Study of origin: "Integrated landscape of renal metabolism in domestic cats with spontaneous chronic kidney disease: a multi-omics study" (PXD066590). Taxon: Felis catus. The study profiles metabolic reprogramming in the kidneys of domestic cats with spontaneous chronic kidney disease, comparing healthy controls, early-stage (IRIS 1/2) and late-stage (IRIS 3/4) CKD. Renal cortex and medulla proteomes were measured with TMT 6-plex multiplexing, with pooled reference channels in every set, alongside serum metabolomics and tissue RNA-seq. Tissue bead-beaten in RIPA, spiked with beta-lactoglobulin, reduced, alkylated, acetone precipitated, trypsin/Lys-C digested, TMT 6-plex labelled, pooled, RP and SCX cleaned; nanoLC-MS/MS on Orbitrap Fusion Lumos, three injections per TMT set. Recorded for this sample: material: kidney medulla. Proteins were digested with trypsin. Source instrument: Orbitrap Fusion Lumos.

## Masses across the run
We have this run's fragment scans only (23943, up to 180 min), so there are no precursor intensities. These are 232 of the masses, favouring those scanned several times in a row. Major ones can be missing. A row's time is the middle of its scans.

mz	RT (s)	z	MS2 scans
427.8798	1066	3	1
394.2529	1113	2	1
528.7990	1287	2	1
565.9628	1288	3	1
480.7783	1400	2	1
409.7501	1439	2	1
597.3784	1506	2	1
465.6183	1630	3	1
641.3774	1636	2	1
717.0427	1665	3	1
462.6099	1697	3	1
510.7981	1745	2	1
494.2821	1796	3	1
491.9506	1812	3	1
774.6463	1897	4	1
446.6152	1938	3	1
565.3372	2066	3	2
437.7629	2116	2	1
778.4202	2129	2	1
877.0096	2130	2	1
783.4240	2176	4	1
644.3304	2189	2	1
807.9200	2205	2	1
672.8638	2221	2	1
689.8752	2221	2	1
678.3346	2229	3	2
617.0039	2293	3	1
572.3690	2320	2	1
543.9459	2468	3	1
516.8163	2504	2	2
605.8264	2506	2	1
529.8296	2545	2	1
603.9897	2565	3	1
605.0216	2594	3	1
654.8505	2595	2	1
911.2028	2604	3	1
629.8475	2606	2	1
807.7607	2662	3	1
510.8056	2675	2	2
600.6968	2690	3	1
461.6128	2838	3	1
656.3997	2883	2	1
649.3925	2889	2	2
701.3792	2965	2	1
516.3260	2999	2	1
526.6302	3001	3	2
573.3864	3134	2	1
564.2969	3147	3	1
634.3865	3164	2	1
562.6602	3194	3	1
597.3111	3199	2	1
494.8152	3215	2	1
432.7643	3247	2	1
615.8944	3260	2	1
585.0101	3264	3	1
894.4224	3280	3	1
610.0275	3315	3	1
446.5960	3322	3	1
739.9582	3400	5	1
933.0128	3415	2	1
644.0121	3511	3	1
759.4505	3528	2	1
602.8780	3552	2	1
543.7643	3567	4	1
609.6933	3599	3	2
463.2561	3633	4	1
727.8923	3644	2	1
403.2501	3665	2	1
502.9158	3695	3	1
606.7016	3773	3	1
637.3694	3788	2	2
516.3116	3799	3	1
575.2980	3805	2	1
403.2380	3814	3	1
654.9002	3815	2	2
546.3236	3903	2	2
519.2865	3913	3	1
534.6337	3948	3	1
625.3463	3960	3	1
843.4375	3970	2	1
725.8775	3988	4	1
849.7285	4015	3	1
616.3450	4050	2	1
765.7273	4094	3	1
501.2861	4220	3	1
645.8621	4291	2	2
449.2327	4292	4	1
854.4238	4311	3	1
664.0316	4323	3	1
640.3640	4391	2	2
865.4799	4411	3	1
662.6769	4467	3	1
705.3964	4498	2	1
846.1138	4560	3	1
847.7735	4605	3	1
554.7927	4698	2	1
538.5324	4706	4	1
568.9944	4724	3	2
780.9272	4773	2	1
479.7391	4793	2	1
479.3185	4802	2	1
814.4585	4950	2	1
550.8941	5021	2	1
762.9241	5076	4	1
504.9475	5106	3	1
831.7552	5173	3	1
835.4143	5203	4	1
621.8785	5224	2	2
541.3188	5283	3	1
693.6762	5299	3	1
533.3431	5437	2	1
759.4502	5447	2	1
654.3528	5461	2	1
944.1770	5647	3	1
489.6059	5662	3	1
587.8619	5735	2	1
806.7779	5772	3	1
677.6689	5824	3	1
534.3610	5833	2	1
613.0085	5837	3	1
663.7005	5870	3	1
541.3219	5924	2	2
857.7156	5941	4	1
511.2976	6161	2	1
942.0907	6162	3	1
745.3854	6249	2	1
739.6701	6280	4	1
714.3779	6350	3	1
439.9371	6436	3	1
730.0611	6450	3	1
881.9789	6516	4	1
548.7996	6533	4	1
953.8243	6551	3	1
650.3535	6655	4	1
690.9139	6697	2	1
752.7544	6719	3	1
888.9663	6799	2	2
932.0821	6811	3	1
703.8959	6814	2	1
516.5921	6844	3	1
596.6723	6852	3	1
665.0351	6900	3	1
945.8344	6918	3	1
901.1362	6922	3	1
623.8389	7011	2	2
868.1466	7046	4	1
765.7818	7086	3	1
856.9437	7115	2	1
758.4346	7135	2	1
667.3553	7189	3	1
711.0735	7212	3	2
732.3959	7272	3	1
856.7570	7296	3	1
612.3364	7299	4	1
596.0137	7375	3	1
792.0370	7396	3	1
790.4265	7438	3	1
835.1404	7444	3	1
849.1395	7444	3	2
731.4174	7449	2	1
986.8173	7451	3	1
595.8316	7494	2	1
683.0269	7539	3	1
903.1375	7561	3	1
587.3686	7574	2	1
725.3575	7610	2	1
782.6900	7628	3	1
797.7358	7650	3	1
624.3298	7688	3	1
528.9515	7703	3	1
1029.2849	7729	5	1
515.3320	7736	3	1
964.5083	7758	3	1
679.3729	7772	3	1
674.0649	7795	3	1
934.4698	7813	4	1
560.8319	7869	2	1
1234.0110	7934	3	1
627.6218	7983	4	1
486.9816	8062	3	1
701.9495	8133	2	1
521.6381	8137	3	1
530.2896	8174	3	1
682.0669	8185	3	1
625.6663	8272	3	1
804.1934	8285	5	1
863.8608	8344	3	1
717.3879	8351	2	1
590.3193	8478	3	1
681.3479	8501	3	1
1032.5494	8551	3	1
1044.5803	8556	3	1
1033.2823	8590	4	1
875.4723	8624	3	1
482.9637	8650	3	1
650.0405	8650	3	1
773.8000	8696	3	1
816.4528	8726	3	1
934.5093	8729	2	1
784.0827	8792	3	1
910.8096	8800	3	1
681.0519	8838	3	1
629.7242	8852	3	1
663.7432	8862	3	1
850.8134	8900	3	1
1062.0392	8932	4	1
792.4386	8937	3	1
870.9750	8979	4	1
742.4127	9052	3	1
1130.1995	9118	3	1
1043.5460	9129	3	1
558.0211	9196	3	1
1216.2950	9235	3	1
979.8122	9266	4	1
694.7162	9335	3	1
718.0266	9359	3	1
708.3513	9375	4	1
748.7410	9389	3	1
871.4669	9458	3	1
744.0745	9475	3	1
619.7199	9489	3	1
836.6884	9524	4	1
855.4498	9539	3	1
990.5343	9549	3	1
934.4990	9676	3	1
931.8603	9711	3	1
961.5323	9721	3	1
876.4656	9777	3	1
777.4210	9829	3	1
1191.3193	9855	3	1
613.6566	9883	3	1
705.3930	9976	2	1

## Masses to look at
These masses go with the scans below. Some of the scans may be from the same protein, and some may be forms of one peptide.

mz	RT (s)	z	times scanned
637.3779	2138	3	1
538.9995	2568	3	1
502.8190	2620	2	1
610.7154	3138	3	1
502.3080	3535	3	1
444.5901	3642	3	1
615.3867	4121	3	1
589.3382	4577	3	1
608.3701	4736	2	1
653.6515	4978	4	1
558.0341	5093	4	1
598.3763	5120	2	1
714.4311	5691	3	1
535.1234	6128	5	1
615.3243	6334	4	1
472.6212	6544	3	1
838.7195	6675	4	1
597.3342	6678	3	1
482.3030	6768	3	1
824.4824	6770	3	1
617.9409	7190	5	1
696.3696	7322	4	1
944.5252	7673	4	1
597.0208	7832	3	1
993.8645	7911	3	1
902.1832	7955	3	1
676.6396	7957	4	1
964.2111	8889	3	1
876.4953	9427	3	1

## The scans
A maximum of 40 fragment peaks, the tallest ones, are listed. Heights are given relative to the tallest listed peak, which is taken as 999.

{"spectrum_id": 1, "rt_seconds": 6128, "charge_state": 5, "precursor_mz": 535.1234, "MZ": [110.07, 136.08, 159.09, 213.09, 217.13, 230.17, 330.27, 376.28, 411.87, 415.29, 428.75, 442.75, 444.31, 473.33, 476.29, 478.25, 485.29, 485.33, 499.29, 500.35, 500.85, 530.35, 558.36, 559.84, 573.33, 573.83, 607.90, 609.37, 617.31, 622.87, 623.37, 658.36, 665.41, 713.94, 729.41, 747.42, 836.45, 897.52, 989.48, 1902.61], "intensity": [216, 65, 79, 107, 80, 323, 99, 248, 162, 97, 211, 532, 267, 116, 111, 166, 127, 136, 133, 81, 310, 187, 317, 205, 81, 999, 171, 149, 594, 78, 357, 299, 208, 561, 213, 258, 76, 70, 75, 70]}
Suggested sequence: [TMT6plex]-IEGEMK[TMT6plex]VPDVDIK[TMT6plex]GPK[TMT6plex]
Confidence: 99%
Fragment annotation:
* 213.09 = int. PD
* 230.17 = tag ion
* 376.28 = y1
* 415.29 = int. K[TMT6plex]G
* 444.31 = y4++
* 473.33 = y2
* 476.29 = y9+++
* 500.85 = y5++
* 530.35 = y3
* 558.36 = y6++
* 573.83 = b6++
* 607.90 = y7++
* 623.37 = b7++
* 658.36 = b4
* 665.41 = y8++
* 713.94 = y9++
* 729.41 = b9++
* 836.45 = b11++
* 897.52 = int. PDVDIK[TMT6plex]

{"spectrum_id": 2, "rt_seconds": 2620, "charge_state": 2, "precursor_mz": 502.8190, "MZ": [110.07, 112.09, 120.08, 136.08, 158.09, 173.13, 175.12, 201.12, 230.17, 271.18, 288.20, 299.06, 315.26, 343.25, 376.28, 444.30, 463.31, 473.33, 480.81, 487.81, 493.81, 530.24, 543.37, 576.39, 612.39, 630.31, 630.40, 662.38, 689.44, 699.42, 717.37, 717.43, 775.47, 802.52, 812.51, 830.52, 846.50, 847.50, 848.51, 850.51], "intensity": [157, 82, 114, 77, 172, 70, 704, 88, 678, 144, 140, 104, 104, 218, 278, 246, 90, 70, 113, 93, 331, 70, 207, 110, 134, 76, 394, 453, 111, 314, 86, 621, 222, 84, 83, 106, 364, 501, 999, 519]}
Suggested sequence: unassigned

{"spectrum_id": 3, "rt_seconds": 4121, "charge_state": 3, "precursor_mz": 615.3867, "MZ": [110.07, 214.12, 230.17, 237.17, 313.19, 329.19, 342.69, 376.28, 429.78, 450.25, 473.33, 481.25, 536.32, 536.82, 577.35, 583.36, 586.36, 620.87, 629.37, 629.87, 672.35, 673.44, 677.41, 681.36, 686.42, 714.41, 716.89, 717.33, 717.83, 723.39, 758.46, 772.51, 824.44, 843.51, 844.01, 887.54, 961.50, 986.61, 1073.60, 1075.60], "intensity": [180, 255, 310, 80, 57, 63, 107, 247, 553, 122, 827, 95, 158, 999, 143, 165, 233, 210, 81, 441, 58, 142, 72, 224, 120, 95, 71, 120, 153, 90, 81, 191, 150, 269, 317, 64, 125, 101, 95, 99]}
Suggested sequence: [TMT6plex]-VK[TMT6plex]GDVDVSLPK[TMT6plex]
Confidence: 99%
Fragment annotation:
* 230.17 = tag ion
* 237.17 = y2++
* 376.28 = y1
* 429.78 = b4++
* 473.33 = y2
* 536.82 = b6++
* 577.35 = b7-H2O++
* 586.36 = b7++
* 620.87 = b8-H2O++
* 629.87 = b8++
* 673.44 = y4
* 677.41 = b9-H2O++
* 686.42 = b9++
* 758.46 = y10++
* 772.51 = y5
* 887.54 = y6
* 986.61 = y7

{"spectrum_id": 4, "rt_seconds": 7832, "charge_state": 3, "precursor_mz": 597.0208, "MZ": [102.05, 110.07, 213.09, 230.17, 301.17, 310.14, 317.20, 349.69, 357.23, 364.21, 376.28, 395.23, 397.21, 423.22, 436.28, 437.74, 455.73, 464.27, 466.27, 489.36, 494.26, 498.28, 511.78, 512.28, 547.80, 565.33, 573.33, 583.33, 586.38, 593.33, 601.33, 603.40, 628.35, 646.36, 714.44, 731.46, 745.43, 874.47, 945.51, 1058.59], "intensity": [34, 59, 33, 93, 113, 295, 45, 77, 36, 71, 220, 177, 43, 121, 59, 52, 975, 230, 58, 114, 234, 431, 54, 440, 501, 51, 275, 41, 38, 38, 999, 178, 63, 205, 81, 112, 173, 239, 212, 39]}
Suggested sequence: [TMT6plex]-DLSTVEALQNLK[TMT6plex]
Confidence: 99%
Fragment annotation:
* 102.05 = E immonium
* 230.17 = tag ion
* 317.20 = a1
* 376.28 = y1
* 489.36 = y2
* 586.38 = y3-NH3
* 603.40 = y3
* 628.35 = b4-H2O
* 646.36 = b4
* 714.44 = y4-NH3
* 731.46 = y4
* 745.43 = b5
* 874.47 = b6
* 945.51 = b7
* 1058.59 = b8

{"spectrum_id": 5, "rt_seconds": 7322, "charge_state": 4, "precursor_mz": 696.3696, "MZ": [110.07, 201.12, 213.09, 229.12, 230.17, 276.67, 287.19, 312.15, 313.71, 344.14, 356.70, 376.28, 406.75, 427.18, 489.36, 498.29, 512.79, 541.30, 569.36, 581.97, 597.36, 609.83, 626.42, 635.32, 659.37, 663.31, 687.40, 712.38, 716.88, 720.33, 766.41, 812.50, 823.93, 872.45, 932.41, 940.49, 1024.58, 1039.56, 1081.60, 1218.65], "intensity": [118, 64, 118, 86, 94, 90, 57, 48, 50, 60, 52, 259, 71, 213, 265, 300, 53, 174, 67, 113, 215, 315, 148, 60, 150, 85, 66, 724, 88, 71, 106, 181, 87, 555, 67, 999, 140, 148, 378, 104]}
Suggested sequence: [TMT6plex]-GPNVDIDVPDVDVHGPDWHLK[TMT6plex]
Confidence: 99%
Fragment annotation:
* 110.07 = H immonium
* 201.12 = int. DI-CO
* 213.09 = int. PD
* 229.12 = int. DI
* 230.17 = tag ion
* 287.19 = b1
* 312.15 = int. DVP
* 313.71 = y3++
* 344.14 = int. DID
* 376.28 = y1
* 406.75 = y4++
* 427.18 = int. DVPD
* 489.36 = y2
* 498.29 = b3
* 512.79 = y6++
* 541.30 = y7++
* 569.36 = a4
* 581.97 = y13+++
* 597.36 = b4
* 609.83 = y8++
* 626.42 = y3
* 659.37 = y9++
* 663.31 = int. PDVDVH
* 712.38 = b5
* 716.88 = y10++
* 766.41 = y11++
* 812.50 = y4
* 823.93 = y12++
* 872.45 = y13++
* 940.49 = b7
* 1024.58 = y6
* 1039.56 = b8
* 1081.60 = y7
* 1218.65 = y8

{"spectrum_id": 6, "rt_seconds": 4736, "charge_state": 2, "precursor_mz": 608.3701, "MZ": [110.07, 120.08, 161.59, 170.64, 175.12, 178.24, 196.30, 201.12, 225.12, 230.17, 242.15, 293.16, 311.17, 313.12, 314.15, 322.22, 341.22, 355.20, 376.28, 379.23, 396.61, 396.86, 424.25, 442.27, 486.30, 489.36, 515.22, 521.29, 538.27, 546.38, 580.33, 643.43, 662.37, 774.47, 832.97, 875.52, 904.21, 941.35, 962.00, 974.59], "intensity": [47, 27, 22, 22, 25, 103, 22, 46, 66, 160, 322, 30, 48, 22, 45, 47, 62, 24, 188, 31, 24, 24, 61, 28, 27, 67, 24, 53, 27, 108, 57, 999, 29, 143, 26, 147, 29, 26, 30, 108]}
Suggested sequence: LQVTMPGIK[TMT6plex]
Confidence: 99%
Fragment annotation:
* 201.12 = int. VT
* 225.12 = b2-NH3
* 230.17 = tag ion
* 242.15 = b2
* 322.22 = y4++
* 341.22 = b3
* 376.28 = y1
* 424.25 = b4-H2O
* 442.27 = b4
* 489.36 = y2
* 546.38 = y3
* 643.43 = y4
* 774.47 = y5
* 875.52 = y6
* 974.59 = y7

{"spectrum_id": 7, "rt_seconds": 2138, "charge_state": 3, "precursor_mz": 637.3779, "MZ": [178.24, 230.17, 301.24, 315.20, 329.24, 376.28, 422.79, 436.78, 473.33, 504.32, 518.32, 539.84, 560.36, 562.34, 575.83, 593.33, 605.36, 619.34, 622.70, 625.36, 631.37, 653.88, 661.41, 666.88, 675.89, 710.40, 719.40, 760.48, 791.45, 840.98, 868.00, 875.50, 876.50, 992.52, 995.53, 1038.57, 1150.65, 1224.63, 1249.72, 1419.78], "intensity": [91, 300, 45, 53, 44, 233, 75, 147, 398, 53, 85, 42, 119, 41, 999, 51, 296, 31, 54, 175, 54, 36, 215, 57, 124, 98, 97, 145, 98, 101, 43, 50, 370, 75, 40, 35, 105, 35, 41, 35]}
Suggested sequence: [TMT6plex]-VK[TMT6plex]GEYDVTSPK[TMT6plex]
Confidence: 99%
Fragment annotation:
* 230.17 = tag ion
* 301.24 = a1
* 329.24 = b1
* 376.28 = y1
* 436.78 = b4++
* 473.33 = y2
* 518.32 = b5++
* 560.36 = y3
* 575.83 = b6++
* 625.36 = b7++
* 631.37 = prec-H2O+++
* 661.41 = y4
* 666.88 = b8-H2O++
* 675.89 = b8++
* 710.40 = b9-H2O++
* 719.40 = b9++
* 760.48 = y5
* 791.45 = y10++
* 875.50 = y6
* 1038.57 = y7
* 1150.65 = b6
* 1224.63 = y9
* 1249.72 = b7
* 1419.78 = b9-H2O

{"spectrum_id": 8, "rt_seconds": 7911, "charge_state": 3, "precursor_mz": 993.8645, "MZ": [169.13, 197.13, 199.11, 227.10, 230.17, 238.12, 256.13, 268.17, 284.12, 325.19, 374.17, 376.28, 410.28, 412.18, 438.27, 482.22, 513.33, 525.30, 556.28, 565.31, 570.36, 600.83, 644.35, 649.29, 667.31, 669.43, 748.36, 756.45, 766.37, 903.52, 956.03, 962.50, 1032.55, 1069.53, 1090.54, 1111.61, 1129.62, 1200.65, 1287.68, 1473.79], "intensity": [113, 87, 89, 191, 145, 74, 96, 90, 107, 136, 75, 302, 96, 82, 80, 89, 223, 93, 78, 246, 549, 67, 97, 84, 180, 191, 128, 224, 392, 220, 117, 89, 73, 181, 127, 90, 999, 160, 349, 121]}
Suggested sequence: FGVPTGPEGQVPVAGLSVSAPEFSVGHK[TMT6plex]
Confidence: 90%
Fragment annotation:
* 169.13 = int. VP-CO
* 197.13 = int. VP
* 199.11 = int. PT
* 227.10 = int. PE
* 230.17 = tag ion
* 238.12 = int. PTG-H2O
* 256.13 = int. PTG
* 268.17 = int. PVA
* 284.12 = int. GPE
* 325.19 = int. QVP
* 374.17 = int. PEF
* 376.28 = y1
* 412.18 = int. PEGQ
* 438.27 = int. PVAGL
* 482.22 = int. PTGPE
* 513.33 = y2
* 525.30 = int. PVAGLS
* 565.31 = y8++
* 570.36 = y3
* 600.83 = y9++
* 644.35 = y10++
* 669.43 = y4
* 756.45 = y5
* 903.52 = y6
* 956.03 = y17++
* 1069.53 = b11
* 1111.61 = y8-H2O
* 1129.62 = y8
* 1200.65 = y9
* 1287.68 = y10
* 1473.79 = y12

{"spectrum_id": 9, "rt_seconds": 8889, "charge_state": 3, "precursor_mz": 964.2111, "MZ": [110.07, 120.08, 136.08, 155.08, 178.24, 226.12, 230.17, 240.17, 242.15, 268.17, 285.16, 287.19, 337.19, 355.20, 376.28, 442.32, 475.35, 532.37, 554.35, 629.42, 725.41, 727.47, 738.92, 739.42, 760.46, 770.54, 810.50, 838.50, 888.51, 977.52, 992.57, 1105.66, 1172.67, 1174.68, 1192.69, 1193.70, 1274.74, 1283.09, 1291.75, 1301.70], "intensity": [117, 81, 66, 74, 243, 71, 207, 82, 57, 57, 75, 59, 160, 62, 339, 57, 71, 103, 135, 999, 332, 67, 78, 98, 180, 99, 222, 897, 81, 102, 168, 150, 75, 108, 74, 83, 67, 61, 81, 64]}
Suggested sequence: [TMT6plex]-GPAVGGGLPGISVQGLEGNLQMPGVK[TMT6plex]
Confidence: 99%
Fragment annotation:
* 155.08 = int. PG
* 230.17 = tag ion
* 242.15 = int. LQ
* 268.17 = int. PAV
* 285.16 = int. VQG
* 287.19 = b1
* 355.20 = int. PGIS
* 376.28 = y1
* 475.35 = y2
* 532.37 = y3
* 554.35 = b4
* 629.42 = y4
* 725.41 = b7
* 760.46 = y5
* 810.50 = a8
* 838.50 = b8
* 888.51 = y6
* 992.57 = b10
* 1105.66 = b11
* 1172.67 = y9
* 1174.68 = b12-H2O
* 1192.69 = b12
* 1193.70 = b12 isotope
* 1291.75 = b13
* 1301.70 = y10

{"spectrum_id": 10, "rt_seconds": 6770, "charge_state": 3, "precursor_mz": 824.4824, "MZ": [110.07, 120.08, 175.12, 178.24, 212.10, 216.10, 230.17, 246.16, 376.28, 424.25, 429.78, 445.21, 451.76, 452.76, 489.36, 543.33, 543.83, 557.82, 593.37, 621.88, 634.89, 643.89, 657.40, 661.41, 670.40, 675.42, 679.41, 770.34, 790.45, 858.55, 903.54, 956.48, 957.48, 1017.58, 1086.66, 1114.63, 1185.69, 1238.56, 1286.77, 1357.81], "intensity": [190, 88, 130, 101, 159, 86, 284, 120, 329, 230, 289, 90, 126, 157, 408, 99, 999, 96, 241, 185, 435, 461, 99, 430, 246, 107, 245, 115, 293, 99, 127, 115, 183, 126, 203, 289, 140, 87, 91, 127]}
Suggested sequence: [TMT6plex]-VK[TMT6plex]GDLDVTAPNLEGDLK[TMT6plex]
Confidence: 99%
Fragment annotation:
* 212.10 = int. PN
* 230.17 = tag ion
* 376.28 = y1
* 429.78 = b4++
* 489.36 = y2
* 543.83 = b6++
* 557.82 = y8++
* 593.37 = b7++
* 634.89 = b8-H2O++
* 643.89 = b8++
* 661.41 = y4
* 670.40 = b9-H2O++
* 679.41 = b9++
* 790.45 = y5
* 858.55 = b4
* 903.54 = y6
* 1017.58 = y7
* 1086.66 = b6
* 1114.63 = y8
* 1286.77 = b8
* 1357.81 = b9

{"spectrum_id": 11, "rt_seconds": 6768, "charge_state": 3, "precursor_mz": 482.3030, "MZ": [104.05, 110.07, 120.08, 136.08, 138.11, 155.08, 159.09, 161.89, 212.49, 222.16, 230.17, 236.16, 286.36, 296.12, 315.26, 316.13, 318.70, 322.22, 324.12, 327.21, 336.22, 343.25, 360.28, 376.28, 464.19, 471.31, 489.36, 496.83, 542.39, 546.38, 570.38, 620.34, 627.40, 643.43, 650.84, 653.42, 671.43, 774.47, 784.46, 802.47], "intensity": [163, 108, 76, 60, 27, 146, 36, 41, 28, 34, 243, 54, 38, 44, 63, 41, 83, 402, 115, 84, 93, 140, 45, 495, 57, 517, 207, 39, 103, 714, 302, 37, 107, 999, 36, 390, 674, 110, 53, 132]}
Relative to scan 6, this peptide measures about 229.16 Da heavier. Shared peaks include that scan's y1, y2, y3, y4, y4++ and y5. Moved by the same mass: scan 6's b2 to 471.31, b3 to 570.38, b4 to 671.43.
Suggested sequence: [TMT6plex]-LQVTMPGIK[TMT6plex]
Confidence: 99%
Fragment annotation:
* 104.05 = M immonium
* 155.08 = int. PG
* 230.17 = tag ion
* 315.26 = a1
* 322.22 = y4++
* 343.25 = b1
* 376.28 = y1
* 471.31 = b2
* 489.36 = y2
* 542.39 = a3
* 546.38 = y3
* 570.38 = b3
* 643.43 = y4
* 653.42 = b4-H2O
* 671.43 = b4
* 774.47 = y5
* 784.46 = b5-H2O
* 802.47 = b5

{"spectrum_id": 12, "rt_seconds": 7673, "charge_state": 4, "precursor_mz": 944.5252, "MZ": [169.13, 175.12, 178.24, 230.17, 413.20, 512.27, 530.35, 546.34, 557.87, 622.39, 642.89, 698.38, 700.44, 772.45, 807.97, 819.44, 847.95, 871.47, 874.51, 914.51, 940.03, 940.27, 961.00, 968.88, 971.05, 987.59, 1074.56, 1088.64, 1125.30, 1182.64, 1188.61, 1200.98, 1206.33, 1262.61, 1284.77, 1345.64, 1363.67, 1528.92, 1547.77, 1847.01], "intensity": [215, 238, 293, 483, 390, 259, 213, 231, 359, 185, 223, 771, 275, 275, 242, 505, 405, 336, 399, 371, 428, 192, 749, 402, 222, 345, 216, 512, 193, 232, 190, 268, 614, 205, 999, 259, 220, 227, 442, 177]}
Suggested sequence: [TMT6plex]-GDINIEGPRVDIEGPEINVEGVEGGLK[TMT6plex]GPK[TMT6plex]
Confidence: 90%
Fragment annotation:
* 230.17 = tag ion
* 530.35 = y3
* 557.87 = y7++
* 622.39 = y8++
* 698.38 = b11++
* 700.44 = y10++
* 819.44 = b13++
* 847.95 = b14++
* 871.47 = b6
* 940.03 = prec-H2O++++
* 940.27 = prec-NH3++++
* 961.00 = b16++
* 968.88 = y24+++
* 1074.56 = b18++
* 1125.30 = y28+++
* 1188.61 = b20++
* 1528.92 = y11

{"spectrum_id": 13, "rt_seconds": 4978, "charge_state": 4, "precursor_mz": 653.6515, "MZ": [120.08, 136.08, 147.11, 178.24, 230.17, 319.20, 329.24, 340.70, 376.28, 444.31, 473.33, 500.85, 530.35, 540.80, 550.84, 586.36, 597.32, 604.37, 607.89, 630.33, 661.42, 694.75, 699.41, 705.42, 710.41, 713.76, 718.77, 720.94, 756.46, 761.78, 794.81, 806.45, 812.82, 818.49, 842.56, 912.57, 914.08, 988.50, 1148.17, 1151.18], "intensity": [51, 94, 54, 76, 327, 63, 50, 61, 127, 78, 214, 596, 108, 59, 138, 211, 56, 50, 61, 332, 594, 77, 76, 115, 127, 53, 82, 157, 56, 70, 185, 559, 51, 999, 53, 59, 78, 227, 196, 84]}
Suggested sequence: [TMT6plex]-VEGDLK[TMT6plex]APEVDIK[TMT6plex]GPK[TMT6plex]
Confidence: 99%
Fragment annotation:
* 230.17 = tag ion
* 329.24 = b1
* 376.28 = y1
* 444.31 = y4++
* 473.33 = y2
* 500.85 = y5++
* 530.35 = y3
* 550.84 = b6++
* 586.36 = b7++
* 607.89 = y7++
* 630.33 = b4
* 661.42 = y12+++
* 694.75 = b13+++
* 699.41 = b9++
* 713.76 = b14+++
* 718.77 = y14+++
* 720.94 = y9++
* 756.46 = y10++
* 761.78 = y15+++
* 806.45 = b11++

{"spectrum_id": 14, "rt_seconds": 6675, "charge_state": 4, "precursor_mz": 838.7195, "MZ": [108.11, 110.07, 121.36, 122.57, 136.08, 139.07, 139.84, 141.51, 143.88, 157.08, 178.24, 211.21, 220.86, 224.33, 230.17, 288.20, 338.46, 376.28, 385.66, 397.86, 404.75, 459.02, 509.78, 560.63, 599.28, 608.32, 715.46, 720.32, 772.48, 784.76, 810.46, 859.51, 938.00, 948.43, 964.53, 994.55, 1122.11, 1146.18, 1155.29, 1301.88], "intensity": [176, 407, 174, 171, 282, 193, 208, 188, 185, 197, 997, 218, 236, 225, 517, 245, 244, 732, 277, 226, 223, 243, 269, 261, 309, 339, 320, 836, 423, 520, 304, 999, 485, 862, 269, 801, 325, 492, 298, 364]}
Suggested sequence: [TMT6plex]-ASGC[Carbamidomethyl]DVELSGVNVK[TMT6plex]LPTGHISGPEIK[TMT6plex]
Confidence: 90%
Fragment annotation:
* 110.07 = H immonium
* 230.17 = tag ion
* 376.28 = y1
* 715.46 = y4
* 720.32 = b5
* 772.48 = y5
* 859.51 = y6
* 938.00 = b14++
* 948.43 = b7
* 994.55 = b15++
* 1122.11 = b18++
* 1146.18 = y18++

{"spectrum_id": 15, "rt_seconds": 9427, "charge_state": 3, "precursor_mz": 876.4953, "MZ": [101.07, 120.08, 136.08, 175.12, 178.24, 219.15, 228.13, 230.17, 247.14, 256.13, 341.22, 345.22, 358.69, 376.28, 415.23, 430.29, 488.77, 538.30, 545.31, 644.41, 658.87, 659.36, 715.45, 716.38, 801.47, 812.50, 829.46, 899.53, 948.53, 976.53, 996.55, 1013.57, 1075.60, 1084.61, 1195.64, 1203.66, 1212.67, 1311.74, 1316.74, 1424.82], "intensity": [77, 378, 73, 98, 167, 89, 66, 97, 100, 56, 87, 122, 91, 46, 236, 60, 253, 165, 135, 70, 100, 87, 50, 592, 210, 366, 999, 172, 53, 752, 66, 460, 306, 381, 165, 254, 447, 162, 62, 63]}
Suggested sequence: [TMT6plex]-SIDNGIFVQLVQANSPASLVGLR
Confidence: 99%
Fragment annotation:
* 101.07 = Q immonium
* 120.08 = F immonium
* 175.12 = y1
* 219.15 = int. FV-CO
* 228.13 = int. VQ
* 230.17 = tag ion
* 247.14 = int. FV
* 256.13 = int. SPA
* 341.22 = int. VQL
* 345.22 = y3
* 430.29 = b2
* 545.31 = b3
* 644.41 = y6
* 715.45 = y7
* 716.38 = b5
* 801.47 = a6
* 812.50 = y8
* 829.46 = b6
* 899.53 = y9
* 948.53 = a7
* 976.53 = b7
* 996.55 = y10-NH3
* 1013.57 = y10
* 1075.60 = b8
* 1084.61 = y11
* 1195.64 = y12-NH3
* 1203.66 = b9
* 1212.67 = y12
* 1311.74 = y13
* 1316.74 = b10
* 1424.82 = y14

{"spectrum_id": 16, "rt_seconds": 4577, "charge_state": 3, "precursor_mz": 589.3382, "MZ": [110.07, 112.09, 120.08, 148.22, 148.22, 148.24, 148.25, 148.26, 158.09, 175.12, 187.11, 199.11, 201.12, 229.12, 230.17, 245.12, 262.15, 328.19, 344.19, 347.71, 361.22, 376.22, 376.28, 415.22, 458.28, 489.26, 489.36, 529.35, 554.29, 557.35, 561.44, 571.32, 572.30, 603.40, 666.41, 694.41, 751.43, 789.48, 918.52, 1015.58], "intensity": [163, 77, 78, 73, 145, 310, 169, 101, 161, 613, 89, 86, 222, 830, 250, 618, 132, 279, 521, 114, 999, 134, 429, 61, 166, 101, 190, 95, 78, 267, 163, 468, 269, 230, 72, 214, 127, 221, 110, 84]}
Suggested sequence: [TMT6plex]-VEVHGPEWNLK[TMT6plex]
Confidence: 99%
Fragment annotation:
* 110.07 = H immonium
* 230.17 = tag ion
* 347.71 = b4++
* 376.22 = b5++
* 376.28 = y1
* 458.28 = b2
* 489.26 = b7++
* 489.36 = y2
* 529.35 = a3
* 557.35 = b3
* 603.40 = y3
* 666.41 = a4
* 694.41 = b4
* 751.43 = b5
* 789.48 = y4
* 918.52 = y5
* 1015.58 = y6

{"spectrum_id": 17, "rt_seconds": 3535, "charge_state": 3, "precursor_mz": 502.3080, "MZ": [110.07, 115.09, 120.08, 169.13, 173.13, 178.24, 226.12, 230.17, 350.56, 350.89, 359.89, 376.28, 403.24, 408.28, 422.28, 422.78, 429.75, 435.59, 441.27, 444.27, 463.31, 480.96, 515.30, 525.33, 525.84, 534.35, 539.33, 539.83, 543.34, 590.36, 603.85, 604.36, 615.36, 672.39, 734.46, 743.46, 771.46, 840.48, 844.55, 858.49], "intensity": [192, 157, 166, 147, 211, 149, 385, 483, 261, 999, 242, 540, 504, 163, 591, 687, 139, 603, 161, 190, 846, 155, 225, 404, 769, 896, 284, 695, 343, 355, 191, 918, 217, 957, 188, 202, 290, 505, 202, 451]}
Suggested sequence: [TMT6plex]-LQGSGVSLASK[TMT6plex]
Confidence: 99%
Fragment annotation:
* 230.17 = tag ion
* 376.28 = y1
* 463.31 = y2
* 534.35 = y3
* 615.36 = b4
* 672.39 = b5
* 734.46 = y5
* 743.46 = a6
* 771.46 = b6
* 840.48 = b7-H2O
* 858.49 = b7

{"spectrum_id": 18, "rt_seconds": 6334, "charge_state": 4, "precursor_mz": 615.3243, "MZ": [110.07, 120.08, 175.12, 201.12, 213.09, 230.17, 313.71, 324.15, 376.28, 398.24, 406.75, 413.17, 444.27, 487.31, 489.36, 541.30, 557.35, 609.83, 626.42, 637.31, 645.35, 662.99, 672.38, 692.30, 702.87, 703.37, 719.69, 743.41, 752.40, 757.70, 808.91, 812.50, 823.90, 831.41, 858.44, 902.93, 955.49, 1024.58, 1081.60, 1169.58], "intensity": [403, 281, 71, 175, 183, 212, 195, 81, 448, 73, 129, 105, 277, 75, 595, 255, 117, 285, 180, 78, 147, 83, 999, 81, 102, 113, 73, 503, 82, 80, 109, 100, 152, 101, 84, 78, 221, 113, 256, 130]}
Suggested sequence: [TMT6plex]-VDIDAPDVDAHGPDWHLK[TMT6plex]
Confidence: 99%
Fragment annotation:
* 110.07 = H immonium
* 213.09 = int. PD
* 230.17 = tag ion
* 313.71 = y3++
* 324.15 = int. WH
* 376.28 = y1
* 398.24 = y4-NH3++
* 406.75 = y4++
* 444.27 = b2
* 489.36 = y2
* 541.30 = y7++
* 557.35 = b3
* 609.83 = y8++
* 626.42 = y3
* 645.35 = y9++
* 672.38 = b4
* 702.87 = y10++
* 703.37 = y10++ isotope
* 743.41 = b5
* 752.40 = y11++
* 812.50 = y4
* 823.90 = b14++
* 858.44 = y13++
* 955.49 = b7
* 1024.58 = y6
* 1081.60 = y7
* 1169.58 = b9

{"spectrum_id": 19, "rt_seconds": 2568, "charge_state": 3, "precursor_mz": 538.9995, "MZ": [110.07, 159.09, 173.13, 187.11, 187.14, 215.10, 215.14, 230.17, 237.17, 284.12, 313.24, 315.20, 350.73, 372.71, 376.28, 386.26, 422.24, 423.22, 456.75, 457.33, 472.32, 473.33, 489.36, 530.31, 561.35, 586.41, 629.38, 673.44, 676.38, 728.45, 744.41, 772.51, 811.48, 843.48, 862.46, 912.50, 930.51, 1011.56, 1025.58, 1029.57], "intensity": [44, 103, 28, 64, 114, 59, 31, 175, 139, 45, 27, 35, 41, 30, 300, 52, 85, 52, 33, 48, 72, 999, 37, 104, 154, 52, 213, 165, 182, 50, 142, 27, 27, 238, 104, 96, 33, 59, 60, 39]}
Against scan 3, the neutral mass is about 229.16 Da lighter. Shared peaks include scan 3's y1, y2, y2++, y4 and y5. Shifted by that mass, divided by the ion's charge: that scan's b4++ to 315.20, b6++ to 422.24.
Suggested sequence: VK[TMT6plex]GDVDVSLPK[TMT6plex]
Confidence: 99%
Fragment annotation:
* 187.11 = int. VS
* 215.10 = int. DV
* 230.17 = tag ion
* 237.17 = y2++
* 315.20 = b4++
* 376.28 = y1
* 422.24 = b6++
* 457.33 = b2
* 473.33 = y2
* 530.31 = int. K[TMT6plex]GD
* 586.41 = y3
* 629.38 = b4
* 673.44 = y4
* 728.45 = b5
* 772.51 = y5
* 843.48 = b6
* 1011.56 = b8-H2O
* 1029.57 = b8

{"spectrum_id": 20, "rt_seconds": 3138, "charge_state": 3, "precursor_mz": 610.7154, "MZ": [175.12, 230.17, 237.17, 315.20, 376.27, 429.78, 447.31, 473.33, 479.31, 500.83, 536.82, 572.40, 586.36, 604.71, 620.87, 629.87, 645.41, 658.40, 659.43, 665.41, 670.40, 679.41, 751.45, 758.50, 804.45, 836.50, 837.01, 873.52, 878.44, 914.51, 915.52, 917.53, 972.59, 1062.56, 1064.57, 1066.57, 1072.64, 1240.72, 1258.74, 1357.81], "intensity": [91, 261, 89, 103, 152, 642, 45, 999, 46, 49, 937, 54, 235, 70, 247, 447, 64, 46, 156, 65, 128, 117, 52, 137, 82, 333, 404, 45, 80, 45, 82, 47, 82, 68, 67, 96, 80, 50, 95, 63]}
Suggested sequence: [TMT6plex]-VK[TMT6plex]GDVDVSVPK[TMT6plex]
Confidence: 99%
Fragment annotation:
* 230.17 = tag ion
* 237.17 = y2++
* 376.27 = y1
* 429.78 = b4++
* 473.33 = y2
* 479.31 = b5++
* 536.82 = b6++
* 572.40 = y3
* 586.36 = b7++
* 604.71 = prec-H2O+++
* 620.87 = b8-H2O++
* 629.87 = b8++
* 659.43 = y4
* 670.40 = b9-H2O++
* 679.41 = b9++
* 751.45 = y10++
* 758.50 = y5
* 873.52 = y6
* 972.59 = y7
* 1072.64 = b6
* 1240.72 = b8-H2O
* 1258.74 = b8
* 1357.81 = b9

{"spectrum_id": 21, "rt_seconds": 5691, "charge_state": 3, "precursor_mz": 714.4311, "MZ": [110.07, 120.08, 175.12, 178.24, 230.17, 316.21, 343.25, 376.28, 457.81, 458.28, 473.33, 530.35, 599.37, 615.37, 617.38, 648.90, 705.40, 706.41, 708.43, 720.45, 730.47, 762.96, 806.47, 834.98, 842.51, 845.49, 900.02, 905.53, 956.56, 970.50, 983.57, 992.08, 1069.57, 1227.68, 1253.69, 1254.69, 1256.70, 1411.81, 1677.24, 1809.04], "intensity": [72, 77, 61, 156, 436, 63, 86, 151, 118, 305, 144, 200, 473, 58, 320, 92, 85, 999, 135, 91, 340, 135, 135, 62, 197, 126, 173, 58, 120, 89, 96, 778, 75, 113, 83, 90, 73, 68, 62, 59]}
Suggested sequence: [TMT6plex]-LDVK[TMT6plex]GPEVDISGPK[TMT6plex]
Confidence: 99%
Fragment annotation:
* 230.17 = tag ion
* 343.25 = b1
* 376.28 = y1
* 457.81 = b4++
* 458.28 = b2
* 473.33 = y2
* 530.35 = y3
* 599.37 = b7++
* 617.38 = y4
* 648.90 = b8++
* 706.41 = b9++
* 708.43 = prec-H2O+++
* 730.47 = y5
* 762.96 = b10++
* 806.47 = b11++
* 834.98 = b12++
* 842.51 = y12++
* 845.49 = y6
* 900.02 = y13++
* 1227.68 = y10

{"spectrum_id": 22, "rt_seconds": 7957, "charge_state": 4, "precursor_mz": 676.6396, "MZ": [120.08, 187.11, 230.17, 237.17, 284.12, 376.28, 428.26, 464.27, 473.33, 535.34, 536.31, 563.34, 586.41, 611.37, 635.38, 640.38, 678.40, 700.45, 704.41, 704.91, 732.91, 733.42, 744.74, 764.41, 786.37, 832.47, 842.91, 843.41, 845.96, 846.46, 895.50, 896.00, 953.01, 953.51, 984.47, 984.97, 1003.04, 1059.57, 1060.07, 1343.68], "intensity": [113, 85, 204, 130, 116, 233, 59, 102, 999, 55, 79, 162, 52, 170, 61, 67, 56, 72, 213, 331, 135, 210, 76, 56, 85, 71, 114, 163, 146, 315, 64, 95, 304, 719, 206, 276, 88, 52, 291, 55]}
Suggested sequence: [TMT6plex]-FSVPGFK[TMT6plex]GEGPEVDVNLPK[TMT6plex]
Confidence: 99%
Fragment annotation:
* 120.08 = F immonium
* 187.11 = int. SV
* 230.17 = tag ion
* 237.17 = y2++
* 284.12 = int. EGP
* 376.28 = y1
* 464.27 = b2
* 473.33 = y2
* 535.34 = a3
* 563.34 = b3
* 586.41 = y3
* 611.37 = b7++
* 700.45 = y4
* 704.41 = b9++
* 704.91 = b9++ isotope
* 732.91 = b10++
* 733.42 = b10++ isotope
* 845.96 = b12++
* 846.46 = b6-H2O
* 895.50 = b13++
* 896.00 = b13++ isotope
* 953.01 = b14++
* 1059.57 = b16++

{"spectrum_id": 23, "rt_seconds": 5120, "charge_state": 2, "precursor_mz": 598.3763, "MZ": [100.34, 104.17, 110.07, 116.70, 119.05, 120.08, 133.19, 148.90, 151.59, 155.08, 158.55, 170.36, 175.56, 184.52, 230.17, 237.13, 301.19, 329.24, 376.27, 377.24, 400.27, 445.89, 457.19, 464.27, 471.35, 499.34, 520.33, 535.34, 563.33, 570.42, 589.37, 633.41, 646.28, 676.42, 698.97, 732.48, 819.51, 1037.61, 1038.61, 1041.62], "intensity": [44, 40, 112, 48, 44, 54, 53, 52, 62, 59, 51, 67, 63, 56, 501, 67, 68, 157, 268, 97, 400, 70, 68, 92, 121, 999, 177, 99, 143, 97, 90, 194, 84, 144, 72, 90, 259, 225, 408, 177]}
Suggested sequence: [TMT6plex]-FSVLGSK[TMT6plex]
Confidence: 98%
Fragment annotation:
* 120.08 = F immonium
* 230.17 = tag ion
* 376.27 = y1
* 377.24 = b1
* 464.27 = b2
* 520.33 = y3
* 535.34 = a3
* 563.33 = b3
* 589.37 = prec-H2O++
* 633.41 = y4
* 676.42 = b4
* 732.48 = y5
* 819.51 = y6

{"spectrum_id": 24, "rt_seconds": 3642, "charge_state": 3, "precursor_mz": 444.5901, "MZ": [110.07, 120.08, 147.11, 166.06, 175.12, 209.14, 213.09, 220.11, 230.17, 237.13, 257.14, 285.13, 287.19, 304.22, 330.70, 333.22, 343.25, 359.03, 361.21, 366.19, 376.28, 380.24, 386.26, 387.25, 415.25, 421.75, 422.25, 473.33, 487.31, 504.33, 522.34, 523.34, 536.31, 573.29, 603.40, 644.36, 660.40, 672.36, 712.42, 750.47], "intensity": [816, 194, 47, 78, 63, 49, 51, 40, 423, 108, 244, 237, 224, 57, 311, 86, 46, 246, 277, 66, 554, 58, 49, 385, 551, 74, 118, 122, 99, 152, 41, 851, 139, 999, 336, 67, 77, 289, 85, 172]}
Suggested sequence: [TMT6plex]-MPDVHFK[TMT6plex]
Confidence: 99%
Fragment annotation:
* 110.07 = H immonium
* 120.08 = F immonium
* 209.14 = int. VH-CO
* 213.09 = int. PD
* 230.17 = tag ion
* 237.13 = int. VH
* 257.14 = int. HF-CO
* 285.13 = int. HF
* 330.70 = y3++
* 333.22 = a1
* 361.21 = b1
* 376.28 = y1
* 380.24 = y4++
* 523.34 = y2
* 573.29 = b3
* 644.36 = a4
* 660.40 = y3
* 672.36 = b4

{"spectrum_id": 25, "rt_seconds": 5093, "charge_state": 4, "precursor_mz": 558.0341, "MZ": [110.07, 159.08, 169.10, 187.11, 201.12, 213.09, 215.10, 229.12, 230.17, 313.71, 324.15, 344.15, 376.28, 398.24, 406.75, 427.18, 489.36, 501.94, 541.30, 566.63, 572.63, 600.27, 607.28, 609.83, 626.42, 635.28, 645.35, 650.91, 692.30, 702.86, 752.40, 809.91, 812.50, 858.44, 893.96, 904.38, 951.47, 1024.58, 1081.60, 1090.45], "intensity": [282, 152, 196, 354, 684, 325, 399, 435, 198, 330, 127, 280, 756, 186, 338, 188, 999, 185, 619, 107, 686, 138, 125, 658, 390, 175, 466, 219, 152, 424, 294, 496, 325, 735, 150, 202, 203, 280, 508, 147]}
Compared with scan 18, this peptide measures about 229.16 Da lighter. Shared peaks include that scan's y6, y7, y7++, y8++, y9++, y10++, y11++ and y13++. Moved by the same mass: that scan's b2 to 215.10.
Suggested sequence: VDIDAPDVDAHGPDWHLK[TMT6plex]
Confidence: 99%
Fragment annotation:
* 110.07 = H immonium
* 169.10 = int. AP
* 187.11 = a2
* 201.12 = int. DI-CO
* 213.09 = int. PD
* 215.10 = b2
* 229.12 = int. DI
* 230.17 = tag ion
* 313.71 = y3++
* 324.15 = int. WH
* 344.15 = int. DID
* 376.28 = y1
* 398.24 = y4-NH3++
* 406.75 = y4++
* 427.18 = int. PDVD
* 489.36 = y2
* 501.94 = y11+++
* 541.30 = y7++
* 572.63 = y13+++
* 609.83 = y8++
* 626.42 = y3
* 635.28 = int. PDVDAH
* 645.35 = y9++
* 702.86 = y10++
* 752.40 = y11++
* 809.91 = y12++
* 812.50 = y4
* 858.44 = y13++
* 893.96 = y14++
* 951.47 = y15++
* 1024.58 = y6
* 1081.60 = y7

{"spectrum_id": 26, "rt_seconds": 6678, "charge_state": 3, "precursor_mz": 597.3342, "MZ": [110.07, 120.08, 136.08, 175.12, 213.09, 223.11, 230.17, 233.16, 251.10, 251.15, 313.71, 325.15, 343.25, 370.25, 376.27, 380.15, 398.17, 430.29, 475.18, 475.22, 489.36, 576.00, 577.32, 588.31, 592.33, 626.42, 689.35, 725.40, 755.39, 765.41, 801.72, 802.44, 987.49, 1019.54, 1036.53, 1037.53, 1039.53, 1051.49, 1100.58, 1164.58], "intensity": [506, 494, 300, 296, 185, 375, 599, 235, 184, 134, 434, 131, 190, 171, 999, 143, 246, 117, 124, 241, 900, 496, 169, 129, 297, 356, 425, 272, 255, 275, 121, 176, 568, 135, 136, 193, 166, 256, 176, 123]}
Suggested sequence: [TMT6plex]-ISM[Oxidation]PDFDLHLK[TMT6plex]
Confidence: 99%
Fragment annotation:
* 110.07 = H immonium
* 120.08 = F immonium
* 213.09 = int. PD
* 230.17 = tag ion
* 251.15 = int. LH
* 313.71 = y3++
* 343.25 = b1
* 370.25 = y4++
* 376.27 = y1
* 430.29 = b2
* 475.18 = int. PDFD
* 489.36 = y2
* 576.00 = prec-CH4SO+++
* 577.32 = b3
* 626.42 = y3
* 725.40 = b5-CH4SO
* 987.49 = b7-CH4SO
* 1051.49 = b7
* 1100.58 = b8-CH4SO
* 1164.58 = b8

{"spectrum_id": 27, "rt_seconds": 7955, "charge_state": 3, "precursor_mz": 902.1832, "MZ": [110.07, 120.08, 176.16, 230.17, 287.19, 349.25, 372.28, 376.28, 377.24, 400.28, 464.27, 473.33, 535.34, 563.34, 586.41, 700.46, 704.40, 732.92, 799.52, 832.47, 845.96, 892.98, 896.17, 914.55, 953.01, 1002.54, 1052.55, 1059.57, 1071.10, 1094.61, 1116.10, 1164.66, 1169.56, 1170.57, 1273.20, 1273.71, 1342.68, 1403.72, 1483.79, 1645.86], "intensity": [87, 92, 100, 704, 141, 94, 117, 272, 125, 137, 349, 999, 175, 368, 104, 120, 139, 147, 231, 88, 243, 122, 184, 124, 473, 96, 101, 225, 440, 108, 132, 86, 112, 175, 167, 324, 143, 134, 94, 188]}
Suggested sequence: [TMT6plex]-FSVPGFK[TMT6plex]GEGPEVDVNLPK[TMT6plex] at M+1
Confidence: 99%
Fragment annotation:
* 120.08 = F immonium
* 230.17 = tag ion
* 349.25 = a1
* 376.28 = y1
* 377.24 = b1
* 464.27 = b2
* 473.33 = y2
* 535.34 = a3
* 563.34 = b3
* 586.41 = y3
* 700.46 = y4
* 704.40 = b9++
* 732.92 = b10++
* 799.52 = y5
* 845.96 = b12++
* 896.17 = prec-NH3+++
* 914.55 = y6
* 953.01 = b14++
* 1002.54 = b15++
* 1059.57 = b16++
* 1071.10 = y16++
* 1116.10 = b17++

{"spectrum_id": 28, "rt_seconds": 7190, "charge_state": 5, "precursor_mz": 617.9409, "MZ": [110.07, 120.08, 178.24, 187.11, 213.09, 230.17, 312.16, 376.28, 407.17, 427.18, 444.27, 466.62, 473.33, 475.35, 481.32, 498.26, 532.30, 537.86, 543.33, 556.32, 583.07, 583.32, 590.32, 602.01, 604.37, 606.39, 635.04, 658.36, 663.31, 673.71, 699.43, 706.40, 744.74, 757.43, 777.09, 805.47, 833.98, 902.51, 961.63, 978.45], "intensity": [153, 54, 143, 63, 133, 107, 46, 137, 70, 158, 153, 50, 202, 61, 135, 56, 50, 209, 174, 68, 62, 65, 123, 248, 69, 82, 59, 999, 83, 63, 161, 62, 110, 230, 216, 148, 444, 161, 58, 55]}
Suggested sequence: [TMT6plex]-VDVDVPDVDVHGPDWHLK[TMT6plex]MPK[TMT6plex]
Confidence: 99%
Fragment annotation:
* 110.07 = H immonium
* 213.09 = int. PD
* 230.17 = tag ion
* 312.16 = int. DVP
* 376.28 = y1
* 407.17 = int. HGPD
* 427.18 = int. DVPD
* 444.27 = b2
* 466.62 = y7+++
* 473.33 = y2
* 481.32 = y4++
* 537.86 = y5++
* 543.33 = b3
* 556.32 = y10+++
* 602.01 = y11+++
* 604.37 = y3
* 606.39 = y6++
* 635.04 = y12+++
* 658.36 = b4
* 663.31 = int. PDVDVH
* 699.43 = y7++
* 706.40 = y14+++
* 744.74 = y15+++
* 757.43 = b5
* 777.09 = y16+++
* 805.47 = y9++
* 833.98 = y10++
* 902.51 = y11++
* 961.63 = y4

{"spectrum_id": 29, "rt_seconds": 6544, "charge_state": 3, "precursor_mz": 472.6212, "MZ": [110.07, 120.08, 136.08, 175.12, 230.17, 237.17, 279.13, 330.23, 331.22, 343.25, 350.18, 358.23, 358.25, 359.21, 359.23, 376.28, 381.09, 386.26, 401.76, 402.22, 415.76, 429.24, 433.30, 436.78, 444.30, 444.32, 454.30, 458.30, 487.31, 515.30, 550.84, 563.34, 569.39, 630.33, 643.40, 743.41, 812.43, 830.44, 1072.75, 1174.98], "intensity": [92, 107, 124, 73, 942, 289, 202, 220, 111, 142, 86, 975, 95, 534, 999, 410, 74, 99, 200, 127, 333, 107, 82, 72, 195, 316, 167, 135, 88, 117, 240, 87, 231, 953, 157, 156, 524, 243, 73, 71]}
Suggested sequence: [TMT6plex]-GDLDISIPK[TMT6plex]
Confidence: 99%
Fragment annotation:
* 230.17 = tag ion
* 237.17 = y2++
* 376.28 = y1
* 402.22 = b2
* 429.24 = int. LDIS
* 487.31 = a3
* 515.30 = b3
* 569.39 = y3-NH3
* 630.33 = b4
* 743.41 = b5
* 812.43 = b6-H2O
* 830.44 = b6

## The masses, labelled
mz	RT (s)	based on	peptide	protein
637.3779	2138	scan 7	[TMT6plex]-VK[TMT6plex]GEYDVTSPK[TMT6plex]	AHNAK
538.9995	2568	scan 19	VK[TMT6plex]GDVDVSLPK[TMT6plex]	AHNAK
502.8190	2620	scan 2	not assigned	-
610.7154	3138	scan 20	[TMT6plex]-VK[TMT6plex]GDVDVSVPK[TMT6plex]	AHNAK
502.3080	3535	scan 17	[TMT6plex]-LQGSGVSLASK[TMT6plex]	AHNAK
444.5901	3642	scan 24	[TMT6plex]-MPDVHFK[TMT6plex]	AHNAK
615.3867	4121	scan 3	[TMT6plex]-VK[TMT6plex]GDVDVSLPK[TMT6plex]	AHNAK
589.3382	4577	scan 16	[TMT6plex]-VEVHGPEWNLK[TMT6plex]	AHNAK
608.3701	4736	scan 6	LQVTMPGIK[TMT6plex]	AHNAK
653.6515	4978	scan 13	[TMT6plex]-VEGDLK[TMT6plex]APEVDIK[TMT6plex]GPK[TMT6plex]	AHNAK
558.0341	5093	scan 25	VDIDAPDVDAHGPDWHLK[TMT6plex]	AHNAK
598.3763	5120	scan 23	[TMT6plex]-FSVLGSK[TMT6plex]	AHNAK
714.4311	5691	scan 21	[TMT6plex]-LDVK[TMT6plex]GPEVDISGPK[TMT6plex]	AHNAK
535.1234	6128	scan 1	[TMT6plex]-IEGEMK[TMT6plex]VPDVDIK[TMT6plex]GPK[TMT6plex]	AHNAK
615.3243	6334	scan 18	[TMT6plex]-VDIDAPDVDAHGPDWHLK[TMT6plex]	AHNAK
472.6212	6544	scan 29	[TMT6plex]-GDLDISIPK[TMT6plex]	AHNAK
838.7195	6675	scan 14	[TMT6plex]-ASGC[Carbamidomethyl]DVELSGVNVK[TMT6plex]LPTGHISGPEIK[TMT6plex]	AHNAK
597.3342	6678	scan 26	[TMT6plex]-ISM[Oxidation]PDFDLHLK[TMT6plex]	AHNAK
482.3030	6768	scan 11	[TMT6plex]-LQVTMPGIK[TMT6plex]	AHNAK
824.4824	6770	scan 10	[TMT6plex]-VK[TMT6plex]GDLDVTAPNLEGDLK[TMT6plex]	AHNAK
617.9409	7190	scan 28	[TMT6plex]-VDVDVPDVDVHGPDWHLK[TMT6plex]MPK[TMT6plex]	AHNAK
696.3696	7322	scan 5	[TMT6plex]-GPNVDIDVPDVDVHGPDWHLK[TMT6plex]	AHNAK
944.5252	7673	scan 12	[TMT6plex]-GDINIEGPRVDIEGPEINVEGVEGGLK[TMT6plex]GPK[TMT6plex]	AHNAK
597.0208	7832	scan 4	[TMT6plex]-DLSTVEALQNLK[TMT6plex]	ANP32E
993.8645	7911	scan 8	FGVPTGPEGQVPVAGLSVSAPEFSVGHK[TMT6plex]	AHNAK
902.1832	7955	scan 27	[TMT6plex]-FSVPGFK[TMT6plex]GEGPEVDVNLPK[TMT6plex] at M+1	AHNAK
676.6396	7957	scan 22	[TMT6plex]-FSVPGFK[TMT6plex]GEGPEVDVNLPK[TMT6plex]	AHNAK
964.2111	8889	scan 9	[TMT6plex]-GPAVGGGLPGISVQGLEGNLQMPGVK[TMT6plex]	AHNAK
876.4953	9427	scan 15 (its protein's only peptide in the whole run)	[TMT6plex]-SIDNGIFVQLVQANSPASLVGLR	SDCBP (rests on one peptide)

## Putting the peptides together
- Scans 1, 3, 5, 6, 7, 8, 9, 10, 11, 12, 13, 14, 16, 17, 18, 19, 20, 21, 22, 23, 24, 25, 26, 27, 28 and 29: 22 peptides of PDZ domain-containing protein (AHNAK, A0ABI8ARC1). These scans cover residues 246-254, 316-343, 445-451, 620-630, 709-719, 857-874, 1090-1105, 1207-1217, 1260-1278, 2459-2469, 2566-2576, 2847-2883, 3314-3327, 3416-3432, 3488-3517, 4282-4302, 4496-4502, 4522-4530, 5343-5394 and 5710-5720 of its 5751 residues.